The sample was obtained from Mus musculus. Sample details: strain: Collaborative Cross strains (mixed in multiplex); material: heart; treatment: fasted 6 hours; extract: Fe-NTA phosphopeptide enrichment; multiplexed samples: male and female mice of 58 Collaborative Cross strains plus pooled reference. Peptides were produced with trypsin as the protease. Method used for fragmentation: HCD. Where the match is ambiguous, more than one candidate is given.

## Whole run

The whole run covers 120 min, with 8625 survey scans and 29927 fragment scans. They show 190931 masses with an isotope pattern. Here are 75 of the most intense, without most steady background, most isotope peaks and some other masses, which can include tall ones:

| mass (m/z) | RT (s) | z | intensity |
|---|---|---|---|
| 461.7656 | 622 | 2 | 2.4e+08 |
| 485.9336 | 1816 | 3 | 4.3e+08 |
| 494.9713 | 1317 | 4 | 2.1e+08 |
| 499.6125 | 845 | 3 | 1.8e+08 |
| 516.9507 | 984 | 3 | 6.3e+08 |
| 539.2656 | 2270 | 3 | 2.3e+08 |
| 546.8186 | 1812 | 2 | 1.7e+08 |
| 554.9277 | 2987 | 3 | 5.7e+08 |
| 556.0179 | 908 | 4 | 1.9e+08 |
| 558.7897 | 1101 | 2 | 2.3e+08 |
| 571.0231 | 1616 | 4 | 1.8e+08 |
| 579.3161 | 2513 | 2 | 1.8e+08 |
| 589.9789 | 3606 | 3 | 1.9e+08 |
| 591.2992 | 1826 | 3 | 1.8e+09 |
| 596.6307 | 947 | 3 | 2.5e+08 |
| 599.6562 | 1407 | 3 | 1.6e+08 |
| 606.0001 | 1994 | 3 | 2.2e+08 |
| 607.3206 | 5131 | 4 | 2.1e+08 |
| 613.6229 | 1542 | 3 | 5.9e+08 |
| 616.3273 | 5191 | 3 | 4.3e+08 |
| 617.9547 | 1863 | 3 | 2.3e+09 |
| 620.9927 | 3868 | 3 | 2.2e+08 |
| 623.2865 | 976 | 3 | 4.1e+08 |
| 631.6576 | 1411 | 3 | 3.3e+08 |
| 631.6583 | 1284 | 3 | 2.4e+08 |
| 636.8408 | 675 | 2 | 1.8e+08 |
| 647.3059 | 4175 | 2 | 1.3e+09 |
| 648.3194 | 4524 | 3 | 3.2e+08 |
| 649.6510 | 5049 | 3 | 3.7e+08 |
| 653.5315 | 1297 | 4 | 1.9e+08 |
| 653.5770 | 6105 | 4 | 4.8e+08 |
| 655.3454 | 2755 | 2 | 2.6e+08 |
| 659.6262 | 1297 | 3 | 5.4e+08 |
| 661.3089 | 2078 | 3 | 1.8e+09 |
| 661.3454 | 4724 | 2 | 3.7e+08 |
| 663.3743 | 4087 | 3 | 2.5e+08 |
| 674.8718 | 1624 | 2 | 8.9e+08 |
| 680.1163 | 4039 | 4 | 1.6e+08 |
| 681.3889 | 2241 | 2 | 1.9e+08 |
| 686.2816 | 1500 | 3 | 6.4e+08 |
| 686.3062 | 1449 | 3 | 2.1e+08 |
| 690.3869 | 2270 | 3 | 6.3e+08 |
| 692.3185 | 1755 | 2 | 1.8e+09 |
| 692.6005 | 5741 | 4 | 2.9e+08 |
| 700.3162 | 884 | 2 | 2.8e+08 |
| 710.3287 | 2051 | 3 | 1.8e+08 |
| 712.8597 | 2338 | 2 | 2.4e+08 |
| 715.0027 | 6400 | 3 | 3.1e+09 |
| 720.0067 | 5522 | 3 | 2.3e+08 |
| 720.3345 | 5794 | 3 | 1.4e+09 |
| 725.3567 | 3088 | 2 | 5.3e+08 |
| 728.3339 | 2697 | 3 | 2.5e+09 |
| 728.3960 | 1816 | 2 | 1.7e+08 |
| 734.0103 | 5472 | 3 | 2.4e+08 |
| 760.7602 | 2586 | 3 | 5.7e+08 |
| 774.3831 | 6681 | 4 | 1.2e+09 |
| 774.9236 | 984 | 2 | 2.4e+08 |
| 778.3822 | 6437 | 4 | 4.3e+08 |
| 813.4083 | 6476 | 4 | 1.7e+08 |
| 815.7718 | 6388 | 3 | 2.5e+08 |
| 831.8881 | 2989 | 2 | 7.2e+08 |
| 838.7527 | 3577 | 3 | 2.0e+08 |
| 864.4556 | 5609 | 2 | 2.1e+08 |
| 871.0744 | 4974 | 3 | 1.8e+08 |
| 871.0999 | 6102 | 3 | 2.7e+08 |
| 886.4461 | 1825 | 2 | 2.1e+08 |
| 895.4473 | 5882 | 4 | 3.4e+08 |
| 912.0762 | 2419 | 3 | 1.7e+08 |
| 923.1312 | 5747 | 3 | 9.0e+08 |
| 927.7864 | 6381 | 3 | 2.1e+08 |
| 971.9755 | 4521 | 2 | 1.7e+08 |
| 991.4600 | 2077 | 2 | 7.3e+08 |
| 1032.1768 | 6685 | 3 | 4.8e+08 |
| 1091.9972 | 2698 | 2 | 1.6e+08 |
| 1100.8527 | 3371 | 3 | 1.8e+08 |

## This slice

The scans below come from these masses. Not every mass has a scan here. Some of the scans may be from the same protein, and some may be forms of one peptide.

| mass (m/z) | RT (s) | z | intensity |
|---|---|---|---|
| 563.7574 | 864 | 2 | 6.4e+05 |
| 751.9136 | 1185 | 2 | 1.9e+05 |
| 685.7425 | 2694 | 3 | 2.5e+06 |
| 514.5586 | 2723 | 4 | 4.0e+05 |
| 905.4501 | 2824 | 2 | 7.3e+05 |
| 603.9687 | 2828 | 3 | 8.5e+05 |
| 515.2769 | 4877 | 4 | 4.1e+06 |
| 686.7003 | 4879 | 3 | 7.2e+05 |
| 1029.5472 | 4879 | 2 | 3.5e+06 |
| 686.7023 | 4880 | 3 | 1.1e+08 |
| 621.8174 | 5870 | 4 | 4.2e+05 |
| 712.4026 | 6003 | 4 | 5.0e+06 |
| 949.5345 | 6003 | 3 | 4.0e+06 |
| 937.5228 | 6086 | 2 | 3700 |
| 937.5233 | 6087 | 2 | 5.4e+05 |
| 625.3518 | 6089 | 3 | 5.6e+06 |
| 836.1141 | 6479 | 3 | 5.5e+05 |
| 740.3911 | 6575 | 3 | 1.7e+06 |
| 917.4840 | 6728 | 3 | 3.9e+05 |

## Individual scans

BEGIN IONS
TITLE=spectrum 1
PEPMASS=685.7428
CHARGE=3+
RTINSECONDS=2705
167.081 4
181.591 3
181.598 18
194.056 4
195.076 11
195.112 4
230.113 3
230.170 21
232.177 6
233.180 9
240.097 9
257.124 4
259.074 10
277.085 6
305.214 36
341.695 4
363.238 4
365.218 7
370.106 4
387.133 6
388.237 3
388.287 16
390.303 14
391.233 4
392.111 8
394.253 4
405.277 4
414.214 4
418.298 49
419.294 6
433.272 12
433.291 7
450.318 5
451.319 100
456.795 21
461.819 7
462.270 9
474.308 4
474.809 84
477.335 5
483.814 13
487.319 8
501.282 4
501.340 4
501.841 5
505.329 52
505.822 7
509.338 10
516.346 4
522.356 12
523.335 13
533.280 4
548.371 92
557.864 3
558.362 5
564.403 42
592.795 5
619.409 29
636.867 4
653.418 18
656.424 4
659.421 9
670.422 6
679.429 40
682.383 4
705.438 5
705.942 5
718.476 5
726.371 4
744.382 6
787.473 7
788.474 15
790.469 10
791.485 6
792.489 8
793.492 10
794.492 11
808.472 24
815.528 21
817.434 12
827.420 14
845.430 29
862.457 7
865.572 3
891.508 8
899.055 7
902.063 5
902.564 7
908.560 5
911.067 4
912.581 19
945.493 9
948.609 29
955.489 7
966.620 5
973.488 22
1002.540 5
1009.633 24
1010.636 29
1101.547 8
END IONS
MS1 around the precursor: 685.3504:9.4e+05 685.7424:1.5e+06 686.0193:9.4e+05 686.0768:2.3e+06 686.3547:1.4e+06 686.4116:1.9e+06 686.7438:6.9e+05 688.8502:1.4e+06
Peptide: [TMTpro]-QK[TMTpro]T[Phospho]PPPVAPK[TMTpro] (0.99)
Source protein: Synaptopodin-2 (Synpo2, Q91YE8)
Peak annotations:
- 305.214: intact tag
- 365.218: internal PPVA
- 391.233: internal PPPV
- 405.277: a1+
- 433.272: b1+
- 433.291: b2++
- 451.319: y1+
- 456.795: y6++
- 462.270: internal PPPVA
- 474.809: b3-H3PO4++
- 523.335: b4-H3PO4++
- 548.371: y2+
- 619.409: y3+
- 705.438: b8-H3PO4++
- 705.942: b8-H3PO4++ isotope
- 718.476: y4+
- 815.528: y5+
- 865.572: b2+
- 912.581: y6+
- 948.609: b3-H3PO4+
- 1009.633: y7+
- 1010.636: y7+ isotope

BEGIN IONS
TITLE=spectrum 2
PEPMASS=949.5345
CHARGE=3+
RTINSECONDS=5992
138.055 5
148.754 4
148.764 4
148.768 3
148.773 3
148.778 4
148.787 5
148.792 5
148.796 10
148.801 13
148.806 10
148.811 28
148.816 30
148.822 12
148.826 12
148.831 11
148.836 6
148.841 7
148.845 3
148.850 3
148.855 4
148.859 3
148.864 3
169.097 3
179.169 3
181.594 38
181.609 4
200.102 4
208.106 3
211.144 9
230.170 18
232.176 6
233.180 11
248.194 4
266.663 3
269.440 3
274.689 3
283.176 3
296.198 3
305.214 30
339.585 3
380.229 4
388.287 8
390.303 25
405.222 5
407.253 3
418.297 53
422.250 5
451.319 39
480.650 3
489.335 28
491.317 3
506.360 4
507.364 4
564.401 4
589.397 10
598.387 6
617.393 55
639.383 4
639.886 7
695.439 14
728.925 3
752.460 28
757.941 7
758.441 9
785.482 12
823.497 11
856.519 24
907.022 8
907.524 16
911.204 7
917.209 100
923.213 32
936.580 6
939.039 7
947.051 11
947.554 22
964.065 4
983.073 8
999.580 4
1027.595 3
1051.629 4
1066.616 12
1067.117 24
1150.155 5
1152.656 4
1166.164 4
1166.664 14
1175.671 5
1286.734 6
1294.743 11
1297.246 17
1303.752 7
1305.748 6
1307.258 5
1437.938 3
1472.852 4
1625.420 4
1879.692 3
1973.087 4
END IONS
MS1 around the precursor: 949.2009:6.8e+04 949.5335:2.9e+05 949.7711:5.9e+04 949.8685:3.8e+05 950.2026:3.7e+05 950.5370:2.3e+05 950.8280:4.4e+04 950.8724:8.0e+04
Peptide: [TMTpro]-IAQPAAPPARPAS[Phospho]ALNLAGPFK[TMTpro] (0.99)
Source protein: Synaptopodin-2 (Synpo2, Q91YE8)
Peak annotations:
- 305.214: intact tag
- 390.303: a1+
- 418.297: b1+
- 422.250: internal PPAR
- 451.319: y1+
- 489.335: b2+
- 589.397: a3+
- 598.387: y2+
- 617.393: b3+
- 639.383: b10++
- 695.439: y3+
- 752.460: y4+
- 757.941: b13-H3PO4++
- 758.441: b13-H3PO4++ isotope
- 785.482: b5+
- 823.497: y5+
- 856.519: b6+
- 907.022: b16-H3PO4++
- 907.524: b16-H3PO4++ isotope
- 936.580: y6+
- 947.051: y16-H3PO4++
- 947.554: y16-H3PO4++ isotope
- 1027.595: b19-H3PO4++
- 1066.616: y19-H3PO4++
- 1067.117: y19-H3PO4++ isotope
- 1166.164: y21-H3PO4++

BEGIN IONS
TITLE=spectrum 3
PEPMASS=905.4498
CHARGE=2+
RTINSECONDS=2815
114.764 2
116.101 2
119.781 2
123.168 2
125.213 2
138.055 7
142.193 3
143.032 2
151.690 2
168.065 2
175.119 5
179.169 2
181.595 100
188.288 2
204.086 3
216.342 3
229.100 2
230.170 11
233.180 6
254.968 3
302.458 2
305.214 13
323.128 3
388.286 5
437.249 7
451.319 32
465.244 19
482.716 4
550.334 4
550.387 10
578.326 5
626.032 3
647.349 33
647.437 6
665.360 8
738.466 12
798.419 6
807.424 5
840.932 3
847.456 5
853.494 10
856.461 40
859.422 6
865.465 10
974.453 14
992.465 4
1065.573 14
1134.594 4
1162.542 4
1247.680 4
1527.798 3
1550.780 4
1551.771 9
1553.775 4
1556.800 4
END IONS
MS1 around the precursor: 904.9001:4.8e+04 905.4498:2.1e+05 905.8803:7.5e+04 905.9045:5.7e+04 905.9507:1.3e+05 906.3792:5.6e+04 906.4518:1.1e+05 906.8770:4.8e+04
Peptide: [TMTpro]-C[Carbamidomethyl]LS[Phospho]PDDSTVK[TMTpro] (0.99)
Source protein: Microtubule-associated protein 1A (Map1a, Q9QYR6)
Peak annotations:
- 305.214: intact tag
- 437.249: a1+
- 451.319: y1+
- 465.244: b1+
- 550.334: a2+
- 550.387: y2+
- 578.326: b2+
- 647.349: b3-H3PO4+
- 738.466: y4+
- 853.494: y5+
- 856.461: precursor-H3PO4++
- 859.422: b5-H3PO4+
- 974.453: b6-H3PO4+
- 1065.573: y7+
- 1134.594: y8-H3PO4+
- 1162.542: b8-H3PO4+
- 1247.680: y9-H3PO4+

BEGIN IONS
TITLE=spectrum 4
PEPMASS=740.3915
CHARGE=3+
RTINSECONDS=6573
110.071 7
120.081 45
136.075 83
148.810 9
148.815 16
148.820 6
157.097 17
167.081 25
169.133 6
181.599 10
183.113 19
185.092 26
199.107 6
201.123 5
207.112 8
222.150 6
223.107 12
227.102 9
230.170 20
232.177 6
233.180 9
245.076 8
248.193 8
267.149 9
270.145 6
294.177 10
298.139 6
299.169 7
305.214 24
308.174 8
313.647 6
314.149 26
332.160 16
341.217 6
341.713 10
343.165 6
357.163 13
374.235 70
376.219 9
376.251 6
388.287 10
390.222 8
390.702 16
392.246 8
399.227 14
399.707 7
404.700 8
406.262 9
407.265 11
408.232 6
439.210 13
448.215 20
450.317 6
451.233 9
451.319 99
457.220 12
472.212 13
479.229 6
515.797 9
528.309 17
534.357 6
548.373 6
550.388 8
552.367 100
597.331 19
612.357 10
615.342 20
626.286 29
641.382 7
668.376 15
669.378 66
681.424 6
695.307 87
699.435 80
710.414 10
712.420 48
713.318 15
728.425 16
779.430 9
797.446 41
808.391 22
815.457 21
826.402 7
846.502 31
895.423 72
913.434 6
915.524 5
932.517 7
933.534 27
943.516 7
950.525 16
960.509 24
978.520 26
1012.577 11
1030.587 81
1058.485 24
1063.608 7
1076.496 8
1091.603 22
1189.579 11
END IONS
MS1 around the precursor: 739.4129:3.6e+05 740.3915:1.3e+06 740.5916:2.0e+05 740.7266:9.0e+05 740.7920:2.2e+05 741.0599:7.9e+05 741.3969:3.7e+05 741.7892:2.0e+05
Peptide: [TMTpro]-S[Phospho]PGSISYLPSFFTK[TMTpro] (0.99)
Source protein: Nuclear receptor corepressor 1 (Ncor1, Q60974)
Peak annotations:
- 120.081: immonium F
- 136.075: immonium Y
- 157.097: internal PS-CO
- 167.081: internal PS-H2O
- 183.113: internal SI-H2O
- 185.092: internal PS
- 201.123: internal SI
- 305.214: intact tag
- 314.149: internal PSF-H2O
- 332.160: internal PSF
- 341.217: y3-H2O++
- 451.319: y1+
- 472.212: b1+
- 479.229: internal PSFF
- 515.797: y6++
- 528.309: b3-H3PO4+
- 534.357: y2-H2O+
- 552.367: y2+
- 615.342: b4-H3PO4+
- 626.286: b3+
- 681.424: y3-H2O+
- 695.307: b4-H2O+
- 699.435: y3+
- 713.318: b4+
- 728.425: b5-H3PO4+
- 797.446: y11++
- 808.391: b5-H2O+
- 815.457: b6-H3PO4+
- 826.402: b5+
- 846.502: y4+
- 895.423: b6-H2O+
- 913.434: b6+
- 915.524: y5-H2O+
- 933.534: y5+
- 978.520: b7-H3PO4+
- 1012.577: y6-H2O+
- 1030.587: y6+
- 1058.485: b7-H2O+
- 1076.496: b7+
- 1091.603: b8-H3PO4+
- 1189.579: b8+

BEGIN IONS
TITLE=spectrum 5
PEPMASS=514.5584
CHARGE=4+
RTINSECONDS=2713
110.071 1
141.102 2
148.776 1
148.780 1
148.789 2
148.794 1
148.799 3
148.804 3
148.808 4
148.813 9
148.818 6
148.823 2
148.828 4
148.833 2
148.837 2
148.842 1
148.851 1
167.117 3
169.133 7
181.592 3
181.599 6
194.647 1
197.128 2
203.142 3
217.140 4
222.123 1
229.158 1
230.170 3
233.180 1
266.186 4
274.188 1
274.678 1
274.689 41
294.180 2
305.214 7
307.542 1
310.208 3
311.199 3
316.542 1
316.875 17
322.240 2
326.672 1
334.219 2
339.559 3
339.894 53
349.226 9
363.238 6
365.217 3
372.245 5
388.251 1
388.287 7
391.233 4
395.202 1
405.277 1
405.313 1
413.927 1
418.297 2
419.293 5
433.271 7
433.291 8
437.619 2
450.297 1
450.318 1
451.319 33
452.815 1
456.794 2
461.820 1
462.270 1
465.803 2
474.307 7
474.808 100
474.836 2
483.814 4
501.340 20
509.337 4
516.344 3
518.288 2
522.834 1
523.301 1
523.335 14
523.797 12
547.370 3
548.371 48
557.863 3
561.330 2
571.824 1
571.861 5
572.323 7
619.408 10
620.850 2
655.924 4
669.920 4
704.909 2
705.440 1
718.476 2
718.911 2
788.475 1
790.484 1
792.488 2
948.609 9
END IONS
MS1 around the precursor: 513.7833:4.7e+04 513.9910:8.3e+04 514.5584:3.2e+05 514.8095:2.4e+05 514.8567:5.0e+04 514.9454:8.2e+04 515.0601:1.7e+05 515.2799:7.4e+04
Same neutral mass as scan 1, in a different charge state and at about the same time. Recurring here: scan 1's b1+, b2++, y1+, y2+, y3+, y4+ and y6++.
Peptide: [TMTpro]-QK[TMTpro]T[Phospho]PPPVAPK[TMTpro] (0.99)
Source protein: Synaptopodin-2 (Synpo2, Q91YE8)
Peak annotations:
- 169.133: internal PV-CO
- 197.128: internal PV
- 274.689: y2++
- 294.180: internal PPV
- 305.214: intact tag
- 310.208: y3++
- 365.217: internal PPVA
- 391.233: internal PPPV
- 405.277: a1+
- 433.271: b1+
- 433.291: b2++
- 451.319: y1+
- 456.794: y6++
- 462.270: internal PPPVA
- 474.808: b3-H3PO4++
- 523.335: b4-H3PO4++
- 523.797: b3++
- 548.371: y2+
- 571.861: b5-H3PO4++
- 572.323: b4++
- 619.408: y3+
- 620.850: b5++
- 669.920: b7-H3PO4++
- 705.440: b8-H3PO4++
- 718.476: y4+
- 718.911: b7++
- 948.609: b3-H3PO4+

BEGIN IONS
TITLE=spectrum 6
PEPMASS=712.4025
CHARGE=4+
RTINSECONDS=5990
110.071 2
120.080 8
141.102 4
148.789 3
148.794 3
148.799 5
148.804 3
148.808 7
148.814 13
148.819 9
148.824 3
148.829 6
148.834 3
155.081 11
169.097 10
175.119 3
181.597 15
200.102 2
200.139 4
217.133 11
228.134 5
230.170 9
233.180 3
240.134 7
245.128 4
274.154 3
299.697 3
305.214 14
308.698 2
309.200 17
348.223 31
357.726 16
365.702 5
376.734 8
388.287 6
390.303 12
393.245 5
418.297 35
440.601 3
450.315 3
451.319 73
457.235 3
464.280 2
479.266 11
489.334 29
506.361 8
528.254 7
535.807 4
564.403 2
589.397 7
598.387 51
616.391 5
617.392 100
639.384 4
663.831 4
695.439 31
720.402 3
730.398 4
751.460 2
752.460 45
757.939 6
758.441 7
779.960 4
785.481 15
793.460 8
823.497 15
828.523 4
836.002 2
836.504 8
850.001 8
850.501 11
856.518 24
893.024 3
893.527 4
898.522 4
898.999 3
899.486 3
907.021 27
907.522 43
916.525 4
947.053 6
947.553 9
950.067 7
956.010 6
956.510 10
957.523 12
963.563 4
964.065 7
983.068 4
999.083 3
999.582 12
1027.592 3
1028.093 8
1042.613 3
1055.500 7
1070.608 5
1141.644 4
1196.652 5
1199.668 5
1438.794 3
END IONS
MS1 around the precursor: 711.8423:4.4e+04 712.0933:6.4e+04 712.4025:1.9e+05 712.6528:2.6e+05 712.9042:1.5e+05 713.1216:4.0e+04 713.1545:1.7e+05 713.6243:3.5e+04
Same neutral mass as scan 2, at another charge and at about the same time. Shared peaks include scan 2's b5+, b6+, b10++, y1+, y2+, y3+, y4+ and y5+.
Peptide: [TMTpro]-IAQPAAPPARPAS[Phospho]ALNLAGPFK[TMTpro] (0.99)
Source protein: Synaptopodin-2 (Synpo2, Q91YE8)
Peak annotations:
- 120.080: immonium F
- 141.102: internal PA-CO
- 155.081: internal GP
- 169.097: internal PA
- 200.102: internal AQ
- 200.139: internal LN-CO
- 217.133: internal PF-CO
- 228.134: internal LN
- 240.134: internal PAA
- 245.128: internal PF
- 299.697: y2++
- 305.214: intact tag
- 348.223: y3++
- 376.734: y4++
- 390.303: a1+
- 418.297: b1+
- 451.319: y1+
- 489.334: b2+
- 589.397: a3+
- 598.387: y2+
- 617.392: b3+
- 639.384: b10++
- 695.439: y3+
- 752.460: y4+
- 757.939: b13-H3PO4++
- 758.441: b13-H3PO4++ isotope
- 785.481: b5+
- 793.460: b14-H3PO4++
- 823.497: y5+
- 828.523: a6+
- 850.001: b15-H3PO4++
- 850.501: b15-H3PO4++ isotope
- 856.518: b6+
- 898.522: y15-H3PO4++
- 907.021: b16-H3PO4++
- 907.522: b16-H3PO4++ isotope
- 947.053: y16-H3PO4++
- 947.553: y16-H3PO4++ isotope
- 956.010: b16++
- 956.510: b16++ isotope
- 963.563: b17-H3PO4++
- 964.065: b17-H3PO4++ isotope
- 999.083: b18-H3PO4++
- 1027.592: b19-H3PO4++

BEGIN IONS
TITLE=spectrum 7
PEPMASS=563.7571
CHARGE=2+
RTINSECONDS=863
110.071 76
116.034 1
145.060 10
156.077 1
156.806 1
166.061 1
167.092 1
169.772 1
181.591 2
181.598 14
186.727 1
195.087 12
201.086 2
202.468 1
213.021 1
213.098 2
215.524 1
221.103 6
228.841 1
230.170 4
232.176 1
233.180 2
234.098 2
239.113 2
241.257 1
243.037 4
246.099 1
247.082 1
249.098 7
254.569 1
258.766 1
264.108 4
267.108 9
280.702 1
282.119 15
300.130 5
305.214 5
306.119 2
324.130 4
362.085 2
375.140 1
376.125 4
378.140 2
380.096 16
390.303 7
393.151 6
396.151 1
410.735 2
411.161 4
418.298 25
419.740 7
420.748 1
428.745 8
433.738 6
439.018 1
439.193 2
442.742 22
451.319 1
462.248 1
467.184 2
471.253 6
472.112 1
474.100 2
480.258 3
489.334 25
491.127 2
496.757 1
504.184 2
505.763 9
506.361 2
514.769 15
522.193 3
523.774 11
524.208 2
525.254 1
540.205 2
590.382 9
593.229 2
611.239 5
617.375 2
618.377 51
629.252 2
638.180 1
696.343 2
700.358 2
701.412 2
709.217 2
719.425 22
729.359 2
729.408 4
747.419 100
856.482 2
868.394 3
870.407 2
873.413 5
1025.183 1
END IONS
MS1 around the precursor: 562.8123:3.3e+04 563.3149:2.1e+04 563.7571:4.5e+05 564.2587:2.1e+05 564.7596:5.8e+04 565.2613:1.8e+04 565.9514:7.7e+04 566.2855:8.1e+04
Peptide: [TMTpro]-LAEEHGS[Phospho] (0.99)
Source protein: ATP synthase F(1) complex catalytic subunit beta, mitochondrial (Atp5f1b, P56480)
Peak annotations:
- 110.071: immonium H
- 145.060: y2-H3PO4+
- 167.092: internal HG-CO
- 195.087: internal HG
- 201.086: internal AE
- 239.113: internal EH-CO
- 243.037: y2+
- 249.098: internal EH-H2O
- 267.108: internal EH
- 282.119: y3-H3PO4+
- 305.214: intact tag
- 306.119: internal EHG-H2O
- 324.130: internal EHG
- 362.085: y3-H2O+
- 378.140: internal EEH-H2O
- 380.096: y3+
- 390.303: a1+
- 396.151: internal EEH
- 411.161: y4-H3PO4+
- 418.298: b1+
- 433.738: b5-H2O++
- 442.742: b5++
- 462.248: b6-H2O++
- 467.184: internal AEEH
- 471.253: b6++
- 489.334: b2+
- 491.127: y4-H2O+
- 514.769: precursor-H3PO4++
- 540.205: y5-H3PO4+
- 590.382: a3+
- 611.239: y6-H3PO4+
- 618.377: b3+
- 638.180: y5+
- 709.217: y6+
- 719.425: a4+
- 729.408: b4-H2O+
- 747.419: b4+

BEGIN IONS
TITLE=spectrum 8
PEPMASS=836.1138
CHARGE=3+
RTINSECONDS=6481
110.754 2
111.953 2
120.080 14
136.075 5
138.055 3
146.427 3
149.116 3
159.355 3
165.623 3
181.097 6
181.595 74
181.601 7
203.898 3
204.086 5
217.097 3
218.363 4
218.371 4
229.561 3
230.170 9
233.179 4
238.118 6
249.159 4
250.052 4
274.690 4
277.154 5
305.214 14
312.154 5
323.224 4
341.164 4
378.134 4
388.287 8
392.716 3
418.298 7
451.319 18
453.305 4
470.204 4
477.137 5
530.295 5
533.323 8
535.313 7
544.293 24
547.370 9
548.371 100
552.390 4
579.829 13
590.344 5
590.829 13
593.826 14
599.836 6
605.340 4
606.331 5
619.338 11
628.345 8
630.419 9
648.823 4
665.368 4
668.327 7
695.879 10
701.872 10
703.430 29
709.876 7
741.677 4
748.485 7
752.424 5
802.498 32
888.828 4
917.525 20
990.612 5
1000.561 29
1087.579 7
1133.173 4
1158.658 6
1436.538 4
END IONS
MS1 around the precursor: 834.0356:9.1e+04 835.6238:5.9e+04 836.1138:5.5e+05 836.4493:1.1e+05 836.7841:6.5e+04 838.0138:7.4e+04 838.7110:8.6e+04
Peptide: [TMTpro]-LDGLVDT[Phospho]PTGYIESLPK[TMTpro] (0.95); [TMTpro]-LDGLVDTPT[Phospho]GYIESLPK[TMTpro] (0.05)
Same sequence; the site is what is uncertain.
Source protein: Nucleosome assembly protein 1-like 1 (Nap1l1, P28656)
Peak annotations for the first candidate:
- 136.075: immonium Y
- 274.690: y2++
- 305.214: intact tag
- 418.298: b1+
- 451.319: y1+
- 533.323: b2+
- 548.371: y2+
- 590.344: b3+
- 703.430: b4+
- 748.485: y4+
- 802.498: b5+
- 917.525: b6+
- 990.612: y6+
- 1000.561: b7-H3PO4+

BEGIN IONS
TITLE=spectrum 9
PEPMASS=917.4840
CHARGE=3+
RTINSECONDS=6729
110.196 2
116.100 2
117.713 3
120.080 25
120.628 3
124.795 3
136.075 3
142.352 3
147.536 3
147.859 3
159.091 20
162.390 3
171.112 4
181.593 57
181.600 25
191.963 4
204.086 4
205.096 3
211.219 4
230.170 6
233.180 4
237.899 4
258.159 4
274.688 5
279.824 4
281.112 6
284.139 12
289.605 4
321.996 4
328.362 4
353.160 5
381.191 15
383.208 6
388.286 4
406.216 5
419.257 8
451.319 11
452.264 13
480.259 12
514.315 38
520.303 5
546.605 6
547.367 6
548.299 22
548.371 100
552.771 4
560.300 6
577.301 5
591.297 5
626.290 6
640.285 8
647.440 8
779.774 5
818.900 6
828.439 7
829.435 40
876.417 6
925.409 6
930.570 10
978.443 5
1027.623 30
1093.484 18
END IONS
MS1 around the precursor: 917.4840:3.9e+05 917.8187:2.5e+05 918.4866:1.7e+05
Peptide: [TMTpro]-NEPTT[Phospho]PSWLAEIPPWVPK[TMTpro] (0.65); [TMTpro]-NEPT[Phospho]TPSWLAEIPPWVPK[TMTpro] (0.25)
Same sequence; the site is what is uncertain.
Source protein: Microtubule-associated protein 1A (Map1a, Q9QYR6)
Peak annotations for the first candidate:
- 159.091: immonium W
- 274.688: y2++
- 284.139: internal PW
- 381.191: internal PPW
- 383.208: internal PWV
- 419.257: b1+
- 451.319: y1+
- 480.259: internal PPWV
- 514.315: y6++
- 520.303: a2+
- 548.299: b2+
- 548.371: y2+
- 647.440: y3+
- 829.435: b5-H3PO4+
- 930.570: y5+
- 1027.623: y6+
- 1093.484: b7-H2O+

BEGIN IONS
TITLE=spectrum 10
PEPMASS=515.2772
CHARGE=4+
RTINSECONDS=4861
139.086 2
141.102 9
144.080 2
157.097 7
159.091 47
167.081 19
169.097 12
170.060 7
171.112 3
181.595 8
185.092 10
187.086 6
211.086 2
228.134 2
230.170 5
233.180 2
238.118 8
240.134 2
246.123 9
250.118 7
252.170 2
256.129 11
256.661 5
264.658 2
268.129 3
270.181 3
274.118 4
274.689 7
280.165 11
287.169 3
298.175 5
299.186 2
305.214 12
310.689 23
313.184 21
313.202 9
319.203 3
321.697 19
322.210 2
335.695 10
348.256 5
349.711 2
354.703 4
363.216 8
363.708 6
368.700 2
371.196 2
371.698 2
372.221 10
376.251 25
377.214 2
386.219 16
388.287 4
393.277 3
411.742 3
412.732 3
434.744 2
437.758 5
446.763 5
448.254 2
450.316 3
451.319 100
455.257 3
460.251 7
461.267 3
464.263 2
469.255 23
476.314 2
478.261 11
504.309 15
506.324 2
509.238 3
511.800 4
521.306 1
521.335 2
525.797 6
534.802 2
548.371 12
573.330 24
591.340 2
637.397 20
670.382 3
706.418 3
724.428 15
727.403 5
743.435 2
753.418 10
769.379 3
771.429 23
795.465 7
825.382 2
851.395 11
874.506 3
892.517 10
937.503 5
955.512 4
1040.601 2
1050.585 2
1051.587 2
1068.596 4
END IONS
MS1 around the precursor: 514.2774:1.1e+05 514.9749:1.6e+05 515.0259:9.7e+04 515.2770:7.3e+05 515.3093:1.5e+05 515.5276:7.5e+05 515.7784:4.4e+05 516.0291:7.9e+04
Peptide: [TMTpro]-AQS[Phospho]PTPSLPASWK[TMTpro] (0.98)
Source protein: Synaptopodin-2 (Synpo2, Q91YE8)
Peak annotations:
- 141.102: internal PA-CO
- 157.097: internal PS-CO
- 159.091: immonium W
- 167.081: internal PS-H2O
- 169.097: internal PA
- 185.092: internal PS
- 238.118: internal PAS-H2O
- 246.123: internal SW-CO
- 256.129: internal PAS
- 274.118: internal SW
- 280.165: internal PSL-H2O
- 298.175: internal PSL
- 305.214: intact tag
- 310.689: y2-NH3++
- 319.203: y2++
- 348.256: a1+
- 376.251: b1+
- 437.758: y5-H2O++
- 446.763: y5++
- 451.319: y1+
- 476.314: a2+
- 504.309: b2+
- 573.330: b3-H3PO4+
- 637.397: y2+
- 670.382: b4-H3PO4+
- 706.418: y3-H2O+
- 724.428: y3+
- 769.379: y11-NH3++
- 771.429: b5-H3PO4+
- 795.465: y4+
- 851.395: b5-H2O+
- 874.506: y5-H2O+
- 892.517: y5+
- 955.512: b7-H3PO4+
- 1068.596: b8-H3PO4+

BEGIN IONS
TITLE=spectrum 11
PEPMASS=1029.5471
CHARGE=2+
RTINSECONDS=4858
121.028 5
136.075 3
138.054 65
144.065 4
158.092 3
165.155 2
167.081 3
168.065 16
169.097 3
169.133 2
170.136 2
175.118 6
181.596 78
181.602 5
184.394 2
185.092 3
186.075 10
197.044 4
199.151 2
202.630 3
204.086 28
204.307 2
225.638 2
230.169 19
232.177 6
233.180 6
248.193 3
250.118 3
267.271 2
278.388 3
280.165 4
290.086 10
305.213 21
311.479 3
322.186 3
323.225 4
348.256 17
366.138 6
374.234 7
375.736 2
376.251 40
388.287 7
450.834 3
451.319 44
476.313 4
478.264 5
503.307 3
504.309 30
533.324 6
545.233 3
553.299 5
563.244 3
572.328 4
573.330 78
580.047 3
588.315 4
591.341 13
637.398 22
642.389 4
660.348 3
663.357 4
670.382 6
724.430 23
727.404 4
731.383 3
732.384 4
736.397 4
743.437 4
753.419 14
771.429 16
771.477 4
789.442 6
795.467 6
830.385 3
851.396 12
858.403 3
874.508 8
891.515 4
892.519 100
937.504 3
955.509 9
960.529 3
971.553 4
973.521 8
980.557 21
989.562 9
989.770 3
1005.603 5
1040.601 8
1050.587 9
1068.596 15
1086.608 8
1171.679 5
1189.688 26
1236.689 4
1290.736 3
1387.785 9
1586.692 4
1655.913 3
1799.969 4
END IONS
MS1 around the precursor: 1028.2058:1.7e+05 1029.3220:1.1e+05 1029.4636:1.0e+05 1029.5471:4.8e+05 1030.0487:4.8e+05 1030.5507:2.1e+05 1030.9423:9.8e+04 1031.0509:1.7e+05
The same neutral mass as scan 10, at another charge and at about the same time. Shared peaks include scan 10's b1+, b2+, y1+, y2+, y3+, y4+ and y5+.
Peptide: [TMTpro]-AQS[Phospho]PTPSLPASWK[TMTpro] (0.99)
Source protein: Synaptopodin-2 (Synpo2, Q91YE8)
Peak annotations:
- 167.081: internal PS-H2O
- 169.097: internal PA
- 185.092: internal PS
- 305.213: intact tag
- 348.256: a1+
- 376.251: b1+
- 451.319: y1+
- 476.313: a2+
- 503.307: y6++
- 504.309: b2+
- 553.299: internal PSLPAS
- 573.330: b3-H3PO4+
- 637.398: y2+
- 670.382: b4-H3PO4+
- 724.430: y3+
- 771.429: b5-H3PO4+
- 795.467: y4+
- 851.396: b5-H2O+
- 874.508: y5-H2O+
- 892.519: y5+
- 955.509: b7-H3PO4+
- 980.557: precursor-H3PO4++
- 1005.603: y6+
- 1068.596: b8-H3PO4+
- 1171.679: y8-H2O+
- 1189.688: y8+
- 1236.689: b10-H3PO4+
- 1290.736: y9+
- 1387.785: y10+

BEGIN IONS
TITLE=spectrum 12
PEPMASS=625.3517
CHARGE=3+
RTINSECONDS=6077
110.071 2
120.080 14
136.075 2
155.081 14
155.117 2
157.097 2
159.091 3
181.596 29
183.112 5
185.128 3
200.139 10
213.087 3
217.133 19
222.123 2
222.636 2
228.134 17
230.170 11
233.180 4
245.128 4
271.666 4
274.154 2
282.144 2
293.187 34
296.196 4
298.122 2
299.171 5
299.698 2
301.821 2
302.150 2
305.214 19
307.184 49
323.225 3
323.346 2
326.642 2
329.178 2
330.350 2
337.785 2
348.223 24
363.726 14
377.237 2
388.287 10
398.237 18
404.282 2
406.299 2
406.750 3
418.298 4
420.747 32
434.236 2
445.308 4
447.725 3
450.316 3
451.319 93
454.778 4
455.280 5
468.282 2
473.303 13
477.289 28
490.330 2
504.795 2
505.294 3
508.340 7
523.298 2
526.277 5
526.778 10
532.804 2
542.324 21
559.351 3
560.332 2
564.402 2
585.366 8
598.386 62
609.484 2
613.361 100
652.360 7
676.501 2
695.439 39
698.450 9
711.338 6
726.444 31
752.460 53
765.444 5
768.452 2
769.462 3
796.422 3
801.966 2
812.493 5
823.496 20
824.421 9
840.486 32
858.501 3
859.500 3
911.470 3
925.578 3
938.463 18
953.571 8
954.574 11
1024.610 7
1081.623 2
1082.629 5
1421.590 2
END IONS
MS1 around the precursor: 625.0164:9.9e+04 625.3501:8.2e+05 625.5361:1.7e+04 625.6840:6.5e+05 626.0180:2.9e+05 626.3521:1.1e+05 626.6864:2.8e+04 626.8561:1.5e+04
Against scan 6, this peptide measures about 972.55 Da lighter. Shared peaks include that scan's y1+, y2+, y2++, y3+, y3++, y4+ and y5+.
Peptide: [TMTpro]-PAS[Phospho]ALNLAGPFK[TMTpro] (0.99)
Source protein: Synaptopodin-2 (Synpo2, Q91YE8)
Peak annotations:
- 120.080: immonium F
- 155.081: internal GP
- 185.128: internal AL
- 200.139: internal LN-CO
- 217.133: internal PF-CO
- 228.134: internal LN
- 245.128: internal PF
- 299.171: internal ALN
- 299.698: y2++
- 302.150: internal GPF
- 305.214: intact tag
- 348.223: y3++
- 445.308: a2+
- 451.319: y1+
- 473.303: b2+
- 542.324: b3-H3PO4+
- 598.386: y2+
- 613.361: b4-H3PO4+
- 695.439: y3+
- 711.338: b4+
- 726.444: b5-H3PO4+
- 752.460: y4+
- 796.422: a5+
- 823.496: y5+
- 824.421: b5+
- 840.486: b6-H3PO4+
- 938.463: b6+
- 953.571: b7-H3PO4+
- 1024.610: b8-H3PO4+
- 1081.623: b9-H3PO4+

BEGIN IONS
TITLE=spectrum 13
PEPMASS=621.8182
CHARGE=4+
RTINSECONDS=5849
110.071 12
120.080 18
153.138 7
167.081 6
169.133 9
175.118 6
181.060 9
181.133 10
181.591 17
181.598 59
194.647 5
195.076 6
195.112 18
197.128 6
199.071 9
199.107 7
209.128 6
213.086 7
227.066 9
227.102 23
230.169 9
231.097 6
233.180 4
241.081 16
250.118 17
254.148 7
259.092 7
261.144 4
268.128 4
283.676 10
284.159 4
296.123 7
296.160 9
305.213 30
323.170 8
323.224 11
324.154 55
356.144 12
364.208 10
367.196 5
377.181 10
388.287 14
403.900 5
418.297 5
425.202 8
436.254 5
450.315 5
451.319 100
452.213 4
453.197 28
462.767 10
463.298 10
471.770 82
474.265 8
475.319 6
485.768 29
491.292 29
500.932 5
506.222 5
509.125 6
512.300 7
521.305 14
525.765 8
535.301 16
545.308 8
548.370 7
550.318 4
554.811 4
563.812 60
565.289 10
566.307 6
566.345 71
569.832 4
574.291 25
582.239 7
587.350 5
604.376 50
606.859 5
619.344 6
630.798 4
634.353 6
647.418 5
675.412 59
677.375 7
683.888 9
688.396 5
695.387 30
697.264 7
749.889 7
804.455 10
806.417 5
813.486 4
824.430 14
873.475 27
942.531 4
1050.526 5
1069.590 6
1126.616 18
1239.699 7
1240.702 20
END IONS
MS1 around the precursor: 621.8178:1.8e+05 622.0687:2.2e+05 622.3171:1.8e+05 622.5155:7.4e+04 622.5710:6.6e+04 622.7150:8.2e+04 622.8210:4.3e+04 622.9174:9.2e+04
Peptide: [TMTpro]-WLAES[Phospho]PVGLPPEEEDK[TMTpro] (0.99)
Source protein: Microtubule-associated protein 1A (Map1a, Q9QYR6)
Peak annotations:
- 254.148: internal PVG
- 283.676: y2++
- 305.213: intact tag
- 324.154: internal PPE
- 356.144: internal PEE
- 451.319: y1+
- 453.197: internal PPEE
- 463.298: a1+
- 491.292: b1+
- 525.765: y6++
- 565.289: y7-H2O++
- 566.345: y2+
- 574.291: y7++
- 582.239: internal PPEEE
- 604.376: b2+
- 647.418: a3+
- 675.412: b3+
- 677.375: y3-H2O+
- 695.387: y3+
- 697.264: internal PPEEED
- 804.455: b4+
- 806.417: y4-H2O+
- 824.430: y4+
- 873.475: b5-H3PO4+
- 1050.526: y6+
- 1069.590: b7-H3PO4+
- 1126.616: b8-H3PO4+
- 1239.699: b9-H3PO4+

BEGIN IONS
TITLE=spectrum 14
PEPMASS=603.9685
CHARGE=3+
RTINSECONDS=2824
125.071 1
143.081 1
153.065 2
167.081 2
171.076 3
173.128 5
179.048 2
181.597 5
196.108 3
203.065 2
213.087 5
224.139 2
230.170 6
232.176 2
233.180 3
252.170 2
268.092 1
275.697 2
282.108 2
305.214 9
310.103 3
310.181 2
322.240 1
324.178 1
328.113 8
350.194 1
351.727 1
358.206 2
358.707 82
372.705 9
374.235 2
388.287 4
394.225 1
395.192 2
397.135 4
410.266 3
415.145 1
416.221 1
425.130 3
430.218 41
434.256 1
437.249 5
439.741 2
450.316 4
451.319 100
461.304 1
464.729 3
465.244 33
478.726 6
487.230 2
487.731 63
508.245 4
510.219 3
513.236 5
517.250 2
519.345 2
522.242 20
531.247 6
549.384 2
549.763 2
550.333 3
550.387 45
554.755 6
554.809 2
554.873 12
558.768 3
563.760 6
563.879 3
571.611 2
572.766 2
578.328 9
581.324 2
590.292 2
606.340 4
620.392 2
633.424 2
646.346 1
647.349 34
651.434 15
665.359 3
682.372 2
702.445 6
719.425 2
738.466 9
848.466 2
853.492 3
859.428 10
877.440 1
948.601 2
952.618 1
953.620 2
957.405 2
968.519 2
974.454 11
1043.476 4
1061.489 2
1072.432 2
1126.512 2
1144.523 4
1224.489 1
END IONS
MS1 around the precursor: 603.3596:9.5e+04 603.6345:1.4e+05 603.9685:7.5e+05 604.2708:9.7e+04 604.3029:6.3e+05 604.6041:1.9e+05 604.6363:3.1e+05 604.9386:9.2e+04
The same neutral mass as scan 3, in a different charge state and at about the same time. The peaks in common include scan 3's b1+, b2+, y1+, y2+, y4+ and y5+.
Peptide: [TMTpro]-C[Carbamidomethyl]LS[Phospho]PDDSTVK[TMTpro] (0.99)
Source protein: Microtubule-associated protein 1A (Map1a, Q9QYR6)
Peak annotations:
- 275.697: y2++
- 305.214: intact tag
- 328.113: internal PDD
- 415.145: internal PDDS
- 437.249: a1+
- 451.319: y1+
- 465.244: b1+
- 550.333: a2+
- 550.387: y2+
- 578.328: b2+
- 633.424: y3-H2O+
- 647.349: b3-H3PO4+
- 651.434: y3+
- 738.466: y4+
- 853.492: y5+
- 859.428: b5-H3PO4+
- 957.405: b5+
- 968.519: y6+
- 974.454: b6-H3PO4+
- 1061.489: b7-H3PO4+
- 1072.432: b6+

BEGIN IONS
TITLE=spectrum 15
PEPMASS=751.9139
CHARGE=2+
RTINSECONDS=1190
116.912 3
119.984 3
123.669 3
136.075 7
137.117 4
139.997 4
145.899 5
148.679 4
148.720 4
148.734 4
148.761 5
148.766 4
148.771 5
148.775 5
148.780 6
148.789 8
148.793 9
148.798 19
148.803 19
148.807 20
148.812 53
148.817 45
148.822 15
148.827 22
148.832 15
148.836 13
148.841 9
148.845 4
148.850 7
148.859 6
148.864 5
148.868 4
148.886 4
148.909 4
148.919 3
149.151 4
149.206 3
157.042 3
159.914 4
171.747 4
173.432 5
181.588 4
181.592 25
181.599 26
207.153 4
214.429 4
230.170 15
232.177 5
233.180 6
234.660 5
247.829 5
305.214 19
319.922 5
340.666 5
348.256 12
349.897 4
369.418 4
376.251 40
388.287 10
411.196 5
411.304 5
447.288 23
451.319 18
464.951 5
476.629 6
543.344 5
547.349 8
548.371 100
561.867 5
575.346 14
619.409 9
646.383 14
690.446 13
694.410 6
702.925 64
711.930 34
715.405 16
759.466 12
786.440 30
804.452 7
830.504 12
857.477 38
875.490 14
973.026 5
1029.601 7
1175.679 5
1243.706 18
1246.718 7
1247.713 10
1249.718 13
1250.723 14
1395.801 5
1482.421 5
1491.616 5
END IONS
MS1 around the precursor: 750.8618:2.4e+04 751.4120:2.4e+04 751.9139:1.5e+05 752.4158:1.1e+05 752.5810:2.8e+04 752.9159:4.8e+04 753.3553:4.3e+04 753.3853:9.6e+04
Peptide: [TMTpro]-AAQAS[Phospho]AAPK[TMTpro] (0.99)
Source protein: ATP synthase F(1) complex catalytic subunit beta, mitochondrial (Atp5f1b, P56480)
Peak annotations:
- 305.214: intact tag
- 348.256: a1+
- 376.251: b1+
- 447.288: b2+
- 451.319: y1+
- 547.349: a3+
- 548.371: y2+
- 575.346: b3+
- 619.409: y3+
- 646.383: b4+
- 690.446: y4+
- 702.925: precursor-H3PO4++
- 715.405: b5-H3PO4+
- 759.466: y5-H3PO4+
- 786.440: b6-H3PO4+
- 830.504: y6-H3PO4+
- 857.477: b7-H3PO4+
- 1029.601: y8-H3PO4+

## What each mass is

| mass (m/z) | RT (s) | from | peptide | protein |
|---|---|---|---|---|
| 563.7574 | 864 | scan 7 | [TMTpro]-LAEEHGS[Phospho] | Atp5f1b |
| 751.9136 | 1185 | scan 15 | [TMTpro]-AAQAS[Phospho]AAPK[TMTpro] | Atp5f1b |
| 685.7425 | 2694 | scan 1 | [TMTpro]-QK[TMTpro]T[Phospho]PPPVAPK[TMTpro] | Synpo2 |
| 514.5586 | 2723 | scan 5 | [TMTpro]-QK[TMTpro]T[Phospho]PPPVAPK[TMTpro] | Synpo2 |
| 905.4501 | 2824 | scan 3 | [TMTpro]-C[Carbamidomethyl]LS[Phospho]PDDSTVK[TMTpro] | Map1a |
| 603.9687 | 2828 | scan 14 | [TMTpro]-C[Carbamidomethyl]LS[Phospho]PDDSTVK[TMTpro] | Map1a |
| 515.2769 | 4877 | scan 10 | [TMTpro]-AQS[Phospho]PTPSLPASWK[TMTpro] | Synpo2 |
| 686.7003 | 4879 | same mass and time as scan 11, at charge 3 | [TMTpro]-AQS[Phospho]PTPSLPASWK[TMTpro] | Synpo2 |
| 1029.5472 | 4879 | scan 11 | [TMTpro]-AQS[Phospho]PTPSLPASWK[TMTpro] | Synpo2 |
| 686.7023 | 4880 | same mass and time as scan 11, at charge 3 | [TMTpro]-AQS[Phospho]PTPSLPASWK[TMTpro] | Synpo2 |
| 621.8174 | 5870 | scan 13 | [TMTpro]-WLAES[Phospho]PVGLPPEEEDK[TMTpro] | Map1a |
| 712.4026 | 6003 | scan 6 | [TMTpro]-IAQPAAPPARPAS[Phospho]ALNLAGPFK[TMTpro] | Synpo2 |
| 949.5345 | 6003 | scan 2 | [TMTpro]-IAQPAAPPARPAS[Phospho]ALNLAGPFK[TMTpro] | Synpo2 |
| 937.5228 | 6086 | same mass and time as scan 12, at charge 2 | [TMTpro]-PAS[Phospho]ALNLAGPFK[TMTpro] | Synpo2 |
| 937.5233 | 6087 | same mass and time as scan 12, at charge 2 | [TMTpro]-PAS[Phospho]ALNLAGPFK[TMTpro] | Synpo2 |
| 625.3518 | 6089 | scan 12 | [TMTpro]-PAS[Phospho]ALNLAGPFK[TMTpro] | Synpo2 |
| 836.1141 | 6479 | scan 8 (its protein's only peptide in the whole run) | [TMTpro]-LDGLVDT[Phospho]PTGYIESLPK[TMTpro] (site uncertain) | Nap1l1 (rests on one peptide) |
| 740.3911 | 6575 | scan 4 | [TMTpro]-S[Phospho]PGSISYLPSFFTK[TMTpro] | Ncor1 |
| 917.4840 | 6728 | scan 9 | [TMTpro]-NEPTT[Phospho]PSWLAEIPPWVPK[TMTpro] (site uncertain) | Map1a |

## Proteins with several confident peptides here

- Scans 1, 2, 5, 6, 10, 11 and 12: 4 peptides of Synaptopodin-2 (Synpo2, Q91YE8). These scans cover residues 742-751, 801-822 and 893-905 of its 1087 residues.
- Scans 3, 9, 13 and 14: 3 peptides of Microtubule-associated protein 1A (Map1a, Q9QYR6). These scans cover residues 979-988, 1743-1758 and 1802-1819 of its 2776 residues.
- Scans 7 and 15: 2 peptides of ATP synthase F(1) complex catalytic subunit beta, mitochondrial (Atp5f1b, P56480). These scans cover residues 47-55 and 523-529 of its 529 residues.